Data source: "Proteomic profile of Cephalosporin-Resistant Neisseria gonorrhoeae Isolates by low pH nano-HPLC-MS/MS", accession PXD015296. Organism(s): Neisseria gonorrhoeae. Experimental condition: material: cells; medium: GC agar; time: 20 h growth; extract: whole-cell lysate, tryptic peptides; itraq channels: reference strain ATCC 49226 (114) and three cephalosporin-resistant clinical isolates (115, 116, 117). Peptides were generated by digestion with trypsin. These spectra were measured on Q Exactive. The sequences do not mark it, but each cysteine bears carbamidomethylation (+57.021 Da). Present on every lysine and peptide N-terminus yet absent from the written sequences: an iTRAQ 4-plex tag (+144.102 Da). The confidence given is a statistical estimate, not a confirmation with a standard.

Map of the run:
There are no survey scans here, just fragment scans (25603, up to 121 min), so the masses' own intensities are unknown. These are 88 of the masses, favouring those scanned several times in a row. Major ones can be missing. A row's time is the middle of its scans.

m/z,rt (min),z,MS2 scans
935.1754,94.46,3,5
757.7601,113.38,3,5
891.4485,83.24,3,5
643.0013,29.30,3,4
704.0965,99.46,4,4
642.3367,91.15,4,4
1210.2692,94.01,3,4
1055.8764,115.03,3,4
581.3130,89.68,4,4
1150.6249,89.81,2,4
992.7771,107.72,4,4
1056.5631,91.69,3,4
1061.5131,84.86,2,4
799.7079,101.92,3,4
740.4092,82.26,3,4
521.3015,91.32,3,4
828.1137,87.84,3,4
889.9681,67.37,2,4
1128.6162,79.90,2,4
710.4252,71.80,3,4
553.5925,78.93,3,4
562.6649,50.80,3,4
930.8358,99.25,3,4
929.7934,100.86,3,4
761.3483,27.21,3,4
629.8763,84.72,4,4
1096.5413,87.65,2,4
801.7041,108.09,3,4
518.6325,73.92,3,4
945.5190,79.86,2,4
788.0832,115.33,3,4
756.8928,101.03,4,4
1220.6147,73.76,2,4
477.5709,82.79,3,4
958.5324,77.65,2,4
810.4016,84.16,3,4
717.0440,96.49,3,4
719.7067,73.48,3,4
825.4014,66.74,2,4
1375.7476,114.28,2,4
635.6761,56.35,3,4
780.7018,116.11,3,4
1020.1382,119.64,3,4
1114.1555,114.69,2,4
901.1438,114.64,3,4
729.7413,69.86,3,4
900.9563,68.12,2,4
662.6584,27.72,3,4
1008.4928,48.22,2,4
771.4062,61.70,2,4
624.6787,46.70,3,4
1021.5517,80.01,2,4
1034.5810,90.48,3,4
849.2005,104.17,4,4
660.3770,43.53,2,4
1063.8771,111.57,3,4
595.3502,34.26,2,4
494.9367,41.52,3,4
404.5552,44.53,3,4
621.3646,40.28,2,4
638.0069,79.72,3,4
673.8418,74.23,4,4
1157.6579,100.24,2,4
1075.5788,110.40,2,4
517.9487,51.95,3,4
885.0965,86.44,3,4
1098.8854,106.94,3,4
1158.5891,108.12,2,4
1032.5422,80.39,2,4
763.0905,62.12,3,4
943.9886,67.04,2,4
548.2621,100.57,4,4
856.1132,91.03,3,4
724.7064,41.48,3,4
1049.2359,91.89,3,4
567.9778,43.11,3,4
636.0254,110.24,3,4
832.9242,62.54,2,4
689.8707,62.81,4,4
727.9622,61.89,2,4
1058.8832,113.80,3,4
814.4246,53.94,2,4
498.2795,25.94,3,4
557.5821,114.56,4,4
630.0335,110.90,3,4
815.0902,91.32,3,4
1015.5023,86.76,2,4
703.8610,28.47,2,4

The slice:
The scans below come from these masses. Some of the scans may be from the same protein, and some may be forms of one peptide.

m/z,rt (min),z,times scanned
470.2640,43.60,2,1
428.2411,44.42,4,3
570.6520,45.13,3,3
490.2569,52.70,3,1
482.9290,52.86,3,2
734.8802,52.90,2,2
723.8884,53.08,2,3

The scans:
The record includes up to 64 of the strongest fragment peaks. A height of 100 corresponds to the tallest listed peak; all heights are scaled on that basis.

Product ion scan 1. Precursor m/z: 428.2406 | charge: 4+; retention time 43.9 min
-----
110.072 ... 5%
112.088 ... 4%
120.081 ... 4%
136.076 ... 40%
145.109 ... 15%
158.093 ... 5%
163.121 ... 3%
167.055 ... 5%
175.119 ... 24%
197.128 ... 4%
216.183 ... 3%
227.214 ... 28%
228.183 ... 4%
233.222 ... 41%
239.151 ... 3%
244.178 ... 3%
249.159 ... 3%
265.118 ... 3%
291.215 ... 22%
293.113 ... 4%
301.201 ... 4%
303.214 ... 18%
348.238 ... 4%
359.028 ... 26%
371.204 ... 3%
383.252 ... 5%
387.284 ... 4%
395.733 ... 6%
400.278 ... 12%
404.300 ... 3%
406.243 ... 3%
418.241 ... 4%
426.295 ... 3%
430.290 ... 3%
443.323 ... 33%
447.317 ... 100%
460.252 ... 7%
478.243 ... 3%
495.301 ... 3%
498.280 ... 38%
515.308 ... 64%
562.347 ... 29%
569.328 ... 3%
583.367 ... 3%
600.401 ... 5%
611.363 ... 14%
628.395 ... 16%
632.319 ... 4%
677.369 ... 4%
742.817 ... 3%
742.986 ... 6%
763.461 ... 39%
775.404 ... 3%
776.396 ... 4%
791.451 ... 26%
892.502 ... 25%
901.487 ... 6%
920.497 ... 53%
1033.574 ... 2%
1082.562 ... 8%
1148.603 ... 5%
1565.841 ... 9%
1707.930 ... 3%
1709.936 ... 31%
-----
Plausible peptides:
* VRDLYEIDDKR [99%]
Fragment ions: 112.088 = Imm-R-NH3 | 136.076 = Imm-Y | 145.109 = intact tag | 158.093 = y1-NH3 | 175.119 = y1 | 216.183 = a1 | 244.178 = b1 | 265.118 = int. YE-CO | 293.113 = int. YE | 383.252 = b2-NH3 | 395.733 = y5++ | 400.278 = b2 | 430.290 = y2-NH3 | 447.317 = y2 | 460.252 = y6++ | 498.280 = b3-NH3 | 515.308 = b3 | 562.347 = y3 | 611.363 = b4-NH3 | 628.395 = b4 | 632.319 = b9++ | 677.369 = y4 | 763.461 = a5 | 791.451 = b5 | 892.502 = a6 | 901.487 = y6-H2O | 920.497 = b6 | 1033.574 = b7 | 1082.562 = y7 | 1148.603 = b8 | 1709.936 = prec

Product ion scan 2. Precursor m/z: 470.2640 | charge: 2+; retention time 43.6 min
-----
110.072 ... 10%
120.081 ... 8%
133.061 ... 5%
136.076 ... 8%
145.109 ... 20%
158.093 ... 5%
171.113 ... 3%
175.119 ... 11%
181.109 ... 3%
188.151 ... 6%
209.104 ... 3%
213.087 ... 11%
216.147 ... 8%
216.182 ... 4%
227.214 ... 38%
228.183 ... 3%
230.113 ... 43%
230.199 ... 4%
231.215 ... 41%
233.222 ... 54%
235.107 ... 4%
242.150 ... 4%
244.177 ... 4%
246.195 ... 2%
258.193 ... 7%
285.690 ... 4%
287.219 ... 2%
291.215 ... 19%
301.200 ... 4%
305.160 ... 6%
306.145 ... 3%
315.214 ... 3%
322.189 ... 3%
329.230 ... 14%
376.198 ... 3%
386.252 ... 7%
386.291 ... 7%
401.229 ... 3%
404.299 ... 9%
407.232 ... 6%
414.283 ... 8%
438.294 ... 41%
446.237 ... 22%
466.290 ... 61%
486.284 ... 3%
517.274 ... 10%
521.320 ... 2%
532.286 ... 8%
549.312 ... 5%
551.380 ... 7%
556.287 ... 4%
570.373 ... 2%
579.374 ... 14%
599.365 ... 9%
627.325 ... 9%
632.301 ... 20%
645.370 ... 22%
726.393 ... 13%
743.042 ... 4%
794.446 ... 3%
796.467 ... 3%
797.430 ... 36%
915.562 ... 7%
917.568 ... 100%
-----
Plausible peptides:
* LAHIMPN [95%]
Fragment ions: 110.072 = Imm-H | 133.061 = y1 | 145.109 = intact tag | 213.087 = y2-NH3 | 230.113 = y2 | 230.199 = a1 | 258.193 = b1 | 322.189 = int. AHI | 329.230 = b2 | 438.294 = a3 | 466.290 = b3 | 551.380 = a4 | 579.374 = b4

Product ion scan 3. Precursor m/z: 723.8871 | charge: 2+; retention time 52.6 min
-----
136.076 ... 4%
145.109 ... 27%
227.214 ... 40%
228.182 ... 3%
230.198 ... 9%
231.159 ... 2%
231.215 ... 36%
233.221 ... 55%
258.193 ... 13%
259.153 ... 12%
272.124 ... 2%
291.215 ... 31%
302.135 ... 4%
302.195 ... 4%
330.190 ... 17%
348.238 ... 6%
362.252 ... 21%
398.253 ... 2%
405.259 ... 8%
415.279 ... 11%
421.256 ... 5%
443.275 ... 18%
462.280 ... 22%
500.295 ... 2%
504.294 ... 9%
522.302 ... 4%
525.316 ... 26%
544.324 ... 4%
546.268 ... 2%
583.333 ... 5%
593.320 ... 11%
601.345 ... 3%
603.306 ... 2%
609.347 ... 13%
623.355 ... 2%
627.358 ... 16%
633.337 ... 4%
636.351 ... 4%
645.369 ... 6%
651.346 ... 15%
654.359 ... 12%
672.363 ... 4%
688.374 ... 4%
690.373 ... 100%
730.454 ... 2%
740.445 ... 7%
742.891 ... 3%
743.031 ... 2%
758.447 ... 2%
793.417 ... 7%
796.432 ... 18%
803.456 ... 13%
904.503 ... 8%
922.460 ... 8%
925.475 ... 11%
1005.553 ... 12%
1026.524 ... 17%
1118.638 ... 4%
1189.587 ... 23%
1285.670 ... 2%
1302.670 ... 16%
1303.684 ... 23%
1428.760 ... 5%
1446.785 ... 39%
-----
Plausible peptides:
* LYTEAAEYAK [99%]
Fragment ions: 136.076 = Imm-Y | 145.109 = intact tag | 230.198 = a1 | 258.193 = b1 | 272.124 = int. EAA | 291.215 = y1 | 302.135 = int. TEA | 362.252 = y2 | 421.256 = b2 | 504.294 = b3-H2O | 522.302 = b3 | 525.316 = y3 | 623.355 = a4 | 633.337 = b4-H2O | 636.351 = y4-H2O | 651.346 = b4 | 654.359 = y4 | 793.417 = b6 | 796.432 = y6 | 922.460 = b7 | 925.475 = y7 | 1026.524 = y8 | 1189.587 = y9
Probable co-eluting peptide: NALTTLPMGGGK (2+), giving 330.190 = b2 | 348.238 = y2 | 405.259 = y3 | 443.275 = b3 | 462.280 = y4 | 544.324 = b4 | 593.320 = y5 | 645.369 = b5 | 690.373 = y6 | 758.447 = b6 | 803.456 = y7 | 904.503 = y8 | 1005.553 = y9 | 1118.638 = y10

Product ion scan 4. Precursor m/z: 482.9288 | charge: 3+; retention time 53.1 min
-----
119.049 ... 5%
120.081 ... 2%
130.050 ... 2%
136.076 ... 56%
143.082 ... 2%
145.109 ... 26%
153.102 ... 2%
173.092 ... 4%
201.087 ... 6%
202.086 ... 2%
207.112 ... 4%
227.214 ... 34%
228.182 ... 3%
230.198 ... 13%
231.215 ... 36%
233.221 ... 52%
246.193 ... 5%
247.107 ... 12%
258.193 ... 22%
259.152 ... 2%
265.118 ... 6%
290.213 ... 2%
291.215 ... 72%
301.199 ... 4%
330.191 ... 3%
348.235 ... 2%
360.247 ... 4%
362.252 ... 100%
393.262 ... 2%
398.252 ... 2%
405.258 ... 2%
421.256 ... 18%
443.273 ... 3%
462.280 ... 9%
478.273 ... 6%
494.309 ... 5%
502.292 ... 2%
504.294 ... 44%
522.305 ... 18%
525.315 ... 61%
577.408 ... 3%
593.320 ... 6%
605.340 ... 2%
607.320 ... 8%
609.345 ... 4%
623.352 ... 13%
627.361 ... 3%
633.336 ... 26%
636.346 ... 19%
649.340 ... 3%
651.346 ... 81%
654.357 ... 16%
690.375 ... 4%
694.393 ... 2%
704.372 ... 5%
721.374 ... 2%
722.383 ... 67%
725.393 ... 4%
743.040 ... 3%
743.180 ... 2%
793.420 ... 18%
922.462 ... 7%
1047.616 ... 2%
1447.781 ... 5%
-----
The same neutral mass as scan 3, in a different charge state. The peaks in common include scan 3's b3, b4, b6, b7, y1, y2, y3 and y4.
Plausible peptides:
* LYTEAAEYAK [99%]
Fragment ions: 136.076 = Imm-Y | 143.082 = int. AA | 145.109 = intact tag | 173.092 = int. EA-CO | 201.087 = int. EA | 230.198 = a1 | 247.107 = int. YT-H2O | 258.193 = b1 | 265.118 = int. YT | 291.215 = y1 | 362.252 = y2 | 393.262 = a2 | 421.256 = b2 | 494.309 = a3 | 504.294 = b3-H2O | 522.305 = b3 | 525.315 = y3 | 623.352 = a4 | 633.336 = b4-H2O | 636.346 = y4-H2O | 651.346 = b4 | 654.357 = y4 | 694.393 = a5 | 704.372 = b5-H2O | 722.383 = b5 | 725.393 = y5 | 793.420 = b6 | 922.462 = b7

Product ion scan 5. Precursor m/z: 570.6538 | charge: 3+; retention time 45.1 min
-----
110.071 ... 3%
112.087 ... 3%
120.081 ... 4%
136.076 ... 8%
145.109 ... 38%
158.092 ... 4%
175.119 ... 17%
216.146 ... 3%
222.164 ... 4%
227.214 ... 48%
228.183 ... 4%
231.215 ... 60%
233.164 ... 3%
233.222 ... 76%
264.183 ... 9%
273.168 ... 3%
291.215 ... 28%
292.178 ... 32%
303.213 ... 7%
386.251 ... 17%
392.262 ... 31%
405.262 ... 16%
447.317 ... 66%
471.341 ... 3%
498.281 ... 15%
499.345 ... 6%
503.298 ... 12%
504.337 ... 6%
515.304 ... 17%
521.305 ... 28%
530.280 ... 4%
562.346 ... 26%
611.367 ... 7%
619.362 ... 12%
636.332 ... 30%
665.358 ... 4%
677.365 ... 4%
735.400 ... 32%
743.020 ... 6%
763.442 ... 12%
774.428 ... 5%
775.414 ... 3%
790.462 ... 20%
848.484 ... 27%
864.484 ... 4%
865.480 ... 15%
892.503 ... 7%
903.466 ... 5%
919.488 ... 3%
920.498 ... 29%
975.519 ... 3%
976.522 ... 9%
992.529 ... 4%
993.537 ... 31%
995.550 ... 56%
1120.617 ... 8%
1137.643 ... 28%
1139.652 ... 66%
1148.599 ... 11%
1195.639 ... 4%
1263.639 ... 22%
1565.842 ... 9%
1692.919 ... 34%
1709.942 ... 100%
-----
The same neutral mass as scan 1, at another charge. The peaks in common include that scan's b3, b6, b8, y1, y2, y3 and y4.
Plausible peptides:
* VRDLYEIDDKR [99%]
Fragment ions: 112.087 = Imm-R-NH3 | 136.076 = Imm-Y | 145.109 = intact tag | 158.092 = y1-NH3 | 175.119 = y1 | 447.317 = y2 | 498.281 = b3-NH3 | 515.304 = b3 | 562.346 = y3 | 611.367 = b4-NH3 | 677.365 = y4 | 774.428 = b5-NH3 | 790.462 = y5 | 892.503 = a6 | 903.466 = b6-NH3 | 919.488 = y6 | 920.498 = b6 | 1120.617 = a8 | 1148.599 = b8 | 1195.639 = y8 | 1263.639 = b9 | 1709.942 = prec

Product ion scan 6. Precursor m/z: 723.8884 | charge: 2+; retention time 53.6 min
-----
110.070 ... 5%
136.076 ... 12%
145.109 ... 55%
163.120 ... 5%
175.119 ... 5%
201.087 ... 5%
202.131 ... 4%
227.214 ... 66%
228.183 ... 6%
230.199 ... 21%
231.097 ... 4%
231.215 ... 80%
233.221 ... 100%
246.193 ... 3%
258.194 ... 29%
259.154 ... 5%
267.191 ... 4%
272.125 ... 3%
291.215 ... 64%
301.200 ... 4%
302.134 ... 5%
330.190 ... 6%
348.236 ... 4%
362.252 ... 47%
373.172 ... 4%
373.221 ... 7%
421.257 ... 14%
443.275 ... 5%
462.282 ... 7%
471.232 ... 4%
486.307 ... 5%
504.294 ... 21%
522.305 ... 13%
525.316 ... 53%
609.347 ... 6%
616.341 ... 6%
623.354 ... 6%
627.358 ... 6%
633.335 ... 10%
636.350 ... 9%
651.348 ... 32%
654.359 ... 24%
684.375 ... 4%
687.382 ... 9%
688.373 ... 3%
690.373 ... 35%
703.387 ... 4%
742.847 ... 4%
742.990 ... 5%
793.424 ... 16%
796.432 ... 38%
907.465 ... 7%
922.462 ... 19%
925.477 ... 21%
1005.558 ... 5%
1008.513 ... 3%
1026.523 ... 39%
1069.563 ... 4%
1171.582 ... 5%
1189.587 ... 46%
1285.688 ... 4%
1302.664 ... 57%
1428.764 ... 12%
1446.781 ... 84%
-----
The same neutral mass as scan 4, in a different charge state and at about the same time. The peaks in common include scan 4's b3, b4, b6, b7, y1, y2, y3 and y4.
Plausible peptides:
* LYTEAAEYAK [99%]
Fragment ions: 136.076 = Imm-Y | 145.109 = intact tag | 201.087 = int. EA | 230.199 = a1 | 231.097 = int. TE | 258.194 = b1 | 272.125 = int. EAA | 291.215 = y1 | 302.134 = int. TEA | 362.252 = y2 | 373.172 = int. TEAA | 421.257 = b2 | 504.294 = b3-H2O | 522.305 = b3 | 525.316 = y3 | 623.354 = a4 | 633.335 = b4-H2O | 636.350 = y4-H2O | 651.348 = b4 | 654.359 = y4 | 793.424 = b6 | 796.432 = y6 | 907.465 = y7-H2O | 922.462 = b7 | 925.477 = y7 | 1008.513 = y8-H2O | 1026.523 = y8 | 1171.582 = y9-H2O | 1189.587 = y9 | 1446.781 = prec

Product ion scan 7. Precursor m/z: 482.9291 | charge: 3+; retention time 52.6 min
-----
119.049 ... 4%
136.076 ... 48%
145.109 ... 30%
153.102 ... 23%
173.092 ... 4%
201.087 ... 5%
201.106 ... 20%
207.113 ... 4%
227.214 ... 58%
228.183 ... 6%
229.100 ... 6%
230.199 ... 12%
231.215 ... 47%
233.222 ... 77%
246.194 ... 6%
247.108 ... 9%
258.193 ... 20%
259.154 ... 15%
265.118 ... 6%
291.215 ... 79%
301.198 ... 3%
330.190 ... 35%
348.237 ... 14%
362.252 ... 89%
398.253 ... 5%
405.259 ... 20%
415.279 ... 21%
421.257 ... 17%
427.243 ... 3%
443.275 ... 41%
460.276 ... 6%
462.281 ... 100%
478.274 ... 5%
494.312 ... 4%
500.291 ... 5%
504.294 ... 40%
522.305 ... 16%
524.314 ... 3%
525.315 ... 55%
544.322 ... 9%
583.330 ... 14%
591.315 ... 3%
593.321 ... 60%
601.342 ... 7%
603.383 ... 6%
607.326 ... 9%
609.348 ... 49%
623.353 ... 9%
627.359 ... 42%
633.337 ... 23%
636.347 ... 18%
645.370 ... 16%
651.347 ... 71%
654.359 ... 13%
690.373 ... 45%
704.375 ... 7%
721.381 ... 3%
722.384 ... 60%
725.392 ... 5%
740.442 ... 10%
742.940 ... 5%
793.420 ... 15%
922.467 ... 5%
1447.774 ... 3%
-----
The same precursor as scan 4. Recurring here: scan 4's b5, b6, b7, y1, y2, y3, y4 and y5.
Plausible peptides:
* LYTEAAEYAK [99%]
Fragment ions: 136.076 = Imm-Y | 145.109 = intact tag | 173.092 = int. EA-CO | 201.087 = int. EA | 230.199 = a1 | 247.108 = int. YT-H2O | 258.193 = b1 | 265.118 = int. YT | 291.215 = y1 | 362.252 = y2 | 421.257 = b2 | 494.312 = a3 | 504.294 = b3-H2O | 522.305 = b3 | 525.315 = y3 | 623.353 = a4 | 633.337 = b4-H2O | 636.347 = y4-H2O | 651.347 = b4 | 654.359 = y4 | 704.375 = b5-H2O | 722.384 = b5 | 725.392 = y5 | 793.420 = b6 | 922.467 = b7
Probable co-eluting peptide: NALTTLPMGGGK (3+), giving 330.190 = b2 | 348.237 = y2 | 405.259 = y3 | 443.275 = b3 | 462.281 = y4 | 544.322 = b4 | 593.321 = y5 | 645.370 = b5 | 690.373 = y6

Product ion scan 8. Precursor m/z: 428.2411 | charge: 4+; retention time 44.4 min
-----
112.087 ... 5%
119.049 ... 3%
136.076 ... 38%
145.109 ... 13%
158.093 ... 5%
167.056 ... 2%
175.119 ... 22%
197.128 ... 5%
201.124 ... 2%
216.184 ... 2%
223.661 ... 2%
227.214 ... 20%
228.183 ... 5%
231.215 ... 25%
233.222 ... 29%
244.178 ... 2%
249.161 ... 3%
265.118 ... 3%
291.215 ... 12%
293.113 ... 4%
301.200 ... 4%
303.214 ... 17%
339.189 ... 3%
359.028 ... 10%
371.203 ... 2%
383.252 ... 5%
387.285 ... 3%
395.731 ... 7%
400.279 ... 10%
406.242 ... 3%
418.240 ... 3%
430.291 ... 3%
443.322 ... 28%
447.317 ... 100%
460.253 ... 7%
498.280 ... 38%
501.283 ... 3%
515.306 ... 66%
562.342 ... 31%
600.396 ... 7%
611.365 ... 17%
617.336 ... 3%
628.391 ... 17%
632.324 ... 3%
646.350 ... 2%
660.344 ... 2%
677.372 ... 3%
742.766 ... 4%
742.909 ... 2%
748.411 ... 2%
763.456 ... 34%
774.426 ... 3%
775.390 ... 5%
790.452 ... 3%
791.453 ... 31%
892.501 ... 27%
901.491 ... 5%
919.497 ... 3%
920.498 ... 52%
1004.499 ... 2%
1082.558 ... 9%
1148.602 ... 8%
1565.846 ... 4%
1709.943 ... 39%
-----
The same precursor as scan 1. The peaks in common include that scan's b9++, y1, y2, y3, y4, y5++, y6++ and y7.
Plausible peptides:
* VRDLYEIDDKR [99%]
Fragment ions: 112.087 = Imm-R-NH3 | 136.076 = Imm-Y | 145.109 = intact tag | 158.093 = y1-NH3 | 175.119 = y1 | 216.184 = a1 | 244.178 = b1 | 265.118 = int. YE-CO | 293.113 = int. YE | 339.189 = y4++ | 383.252 = b2-NH3 | 395.731 = y5++ | 400.279 = b2 | 430.291 = y2-NH3 | 447.317 = y2 | 460.253 = y6++ | 498.280 = b3-NH3 | 515.306 = b3 | 562.342 = y3 | 600.396 = a4 | 611.365 = b4-NH3 | 628.391 = b4 | 632.324 = b9++ | 660.344 = y4-NH3 | 677.372 = y4 | 763.456 = a5 | 774.426 = b5-NH3 | 790.452 = y5 | 791.453 = b5 | 892.501 = a6 | 901.491 = y6-H2O | 919.497 = y6 | 920.498 = b6 | 1082.558 = y7 | 1148.602 = b8 | 1709.943 = prec

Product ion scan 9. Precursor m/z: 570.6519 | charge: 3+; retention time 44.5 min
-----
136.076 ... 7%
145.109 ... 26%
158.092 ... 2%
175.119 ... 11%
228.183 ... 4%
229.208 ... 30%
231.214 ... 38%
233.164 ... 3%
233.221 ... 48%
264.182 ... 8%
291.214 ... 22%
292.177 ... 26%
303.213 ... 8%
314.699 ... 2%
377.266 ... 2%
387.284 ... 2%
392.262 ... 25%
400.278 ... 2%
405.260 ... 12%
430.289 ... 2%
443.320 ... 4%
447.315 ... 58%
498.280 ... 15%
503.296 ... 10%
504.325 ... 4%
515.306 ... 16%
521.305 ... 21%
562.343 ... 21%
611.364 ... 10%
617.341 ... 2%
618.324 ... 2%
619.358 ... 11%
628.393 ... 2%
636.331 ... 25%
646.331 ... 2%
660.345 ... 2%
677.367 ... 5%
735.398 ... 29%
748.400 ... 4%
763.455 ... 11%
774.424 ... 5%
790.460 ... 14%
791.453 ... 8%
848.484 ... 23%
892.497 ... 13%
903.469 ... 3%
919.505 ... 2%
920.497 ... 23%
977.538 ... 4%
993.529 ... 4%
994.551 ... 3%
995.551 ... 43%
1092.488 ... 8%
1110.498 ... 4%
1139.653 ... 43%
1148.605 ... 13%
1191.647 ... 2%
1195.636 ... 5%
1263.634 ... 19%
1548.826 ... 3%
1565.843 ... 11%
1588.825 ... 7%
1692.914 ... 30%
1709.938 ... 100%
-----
The same neutral mass as scan 1, in a different charge state. The peaks in common include that scan's b4, b5, b6, b8, y1, y2, y3 and y4.
Plausible peptides:
* VRDLYEIDDKR [99%]
Fragment ions: 136.076 = Imm-Y | 145.109 = intact tag | 158.092 = y1-NH3 | 175.119 = y1 | 314.699 = b4++ | 400.278 = b2 | 430.289 = y2-NH3 | 447.315 = y2 | 498.280 = b3-NH3 | 515.306 = b3 | 562.343 = y3 | 611.364 = b4-NH3 | 628.393 = b4 | 660.345 = y4-NH3 | 677.367 = y4 | 763.455 = a5 | 774.424 = b5-NH3 | 790.460 = y5 | 791.453 = b5 | 892.497 = a6 | 903.469 = b6-NH3 | 919.505 = y6 | 920.497 = b6 | 1148.605 = b8 | 1195.636 = y8 | 1263.634 = b9 | 1709.938 = prec

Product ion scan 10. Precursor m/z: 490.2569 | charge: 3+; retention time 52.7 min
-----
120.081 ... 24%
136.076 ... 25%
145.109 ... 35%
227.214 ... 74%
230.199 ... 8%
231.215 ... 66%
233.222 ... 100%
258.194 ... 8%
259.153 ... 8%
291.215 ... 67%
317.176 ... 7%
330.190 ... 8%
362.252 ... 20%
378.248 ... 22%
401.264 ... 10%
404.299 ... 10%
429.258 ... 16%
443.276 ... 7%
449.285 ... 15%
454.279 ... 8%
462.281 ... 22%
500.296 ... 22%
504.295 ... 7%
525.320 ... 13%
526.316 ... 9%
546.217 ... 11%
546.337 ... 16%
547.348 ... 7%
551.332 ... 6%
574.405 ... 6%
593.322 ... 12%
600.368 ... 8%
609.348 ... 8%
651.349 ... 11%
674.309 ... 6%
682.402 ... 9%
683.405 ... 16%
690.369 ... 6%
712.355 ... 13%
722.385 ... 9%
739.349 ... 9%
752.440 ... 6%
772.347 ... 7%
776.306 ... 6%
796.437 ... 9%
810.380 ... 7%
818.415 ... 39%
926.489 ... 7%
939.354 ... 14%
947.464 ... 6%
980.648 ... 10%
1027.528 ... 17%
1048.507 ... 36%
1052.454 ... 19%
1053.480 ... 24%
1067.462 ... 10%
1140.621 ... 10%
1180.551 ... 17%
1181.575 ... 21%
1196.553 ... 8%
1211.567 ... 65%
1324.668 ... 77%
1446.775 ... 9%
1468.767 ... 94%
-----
Compared with scan 7, this peptide measures about 21.98 Da heavier. Shared peaks include that scan's b1, b4, b5, y1, y2 and y3.
Plausible peptides:
* LYTEAAEYAK with a sodium ion in place of a proton (+21.982 Da); the site is not settled [90%]
Fragment ions: 136.076 = Imm-Y | 145.109 = intact tag | 230.199 = a1 | 258.194 = b1 | 291.215 = y1 | 362.252 = y2 | 504.295 = b3-H2O | 525.320 = y3 | 651.349 = b4 | 722.385 = b5 | 818.415 = y6 | 947.464 = y7 | 1048.507 = y8 | 1211.567 = y9

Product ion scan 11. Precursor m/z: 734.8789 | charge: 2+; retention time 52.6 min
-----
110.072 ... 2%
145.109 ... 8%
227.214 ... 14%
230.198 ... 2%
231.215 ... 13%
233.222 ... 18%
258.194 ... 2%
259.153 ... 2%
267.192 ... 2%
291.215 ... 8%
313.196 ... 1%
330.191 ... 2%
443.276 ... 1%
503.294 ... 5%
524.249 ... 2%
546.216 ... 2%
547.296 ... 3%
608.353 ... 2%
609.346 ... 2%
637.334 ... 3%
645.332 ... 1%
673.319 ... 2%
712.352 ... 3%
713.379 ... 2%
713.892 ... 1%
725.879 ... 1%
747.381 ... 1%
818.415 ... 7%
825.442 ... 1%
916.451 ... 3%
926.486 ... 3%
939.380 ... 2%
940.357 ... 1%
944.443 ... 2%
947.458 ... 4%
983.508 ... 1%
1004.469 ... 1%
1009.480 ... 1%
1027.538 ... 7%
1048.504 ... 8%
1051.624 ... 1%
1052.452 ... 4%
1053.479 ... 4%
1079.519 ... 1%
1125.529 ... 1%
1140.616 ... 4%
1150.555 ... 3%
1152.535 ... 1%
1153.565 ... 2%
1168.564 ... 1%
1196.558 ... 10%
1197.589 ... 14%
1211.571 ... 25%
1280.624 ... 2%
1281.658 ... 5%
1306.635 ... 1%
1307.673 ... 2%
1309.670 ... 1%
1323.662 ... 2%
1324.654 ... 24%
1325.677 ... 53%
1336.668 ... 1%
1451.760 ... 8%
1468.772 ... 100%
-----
Plausible peptides:
* LYTEAAEYAK with a sodium ion in place of a proton (+21.982 Da); the site is not settled [40%]
Fragment ions: 145.109 = intact tag | 230.198 = a1 | 258.194 = b1 | 291.215 = y1 | 725.879 = prec-H2O++ | 747.381 = y5 | 818.415 = y6 | 916.451 = a7 | 944.443 = b7 | 947.458 = y7 | 1048.504 = y8 | 1211.571 = y9

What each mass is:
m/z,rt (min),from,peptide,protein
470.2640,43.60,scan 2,LAHIMPN,purC
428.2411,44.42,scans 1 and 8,VRDLYEIDDKR,purC
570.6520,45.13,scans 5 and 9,VRDLYEIDDKR,purC
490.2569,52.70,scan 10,"LYTEAAEYAK and a sodium ion in place of a proton (+21.982 Da), position not fixed by the fragments",purC
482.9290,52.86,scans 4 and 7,LYTEAAEYAK,purC
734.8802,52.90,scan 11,"LYTEAAEYAK, carrying a sodium ion in place of a proton (+21.982 Da) at an undetermined site (only a guess)","purC, if the peptide is right"
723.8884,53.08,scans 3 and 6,LYTEAAEYAK,purC

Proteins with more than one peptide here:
- Scans 1, 2, 3, 4, 5, 6, 7, 8, 9 and 10: 3 peptides of Phosphoribosylaminoimidazole-succinocarboxamide synthase (purC, A0AB74E890). These scans cover residues 14-24, 62-68 and 183-192 of its 287 residues. Scan 11 may belong here too.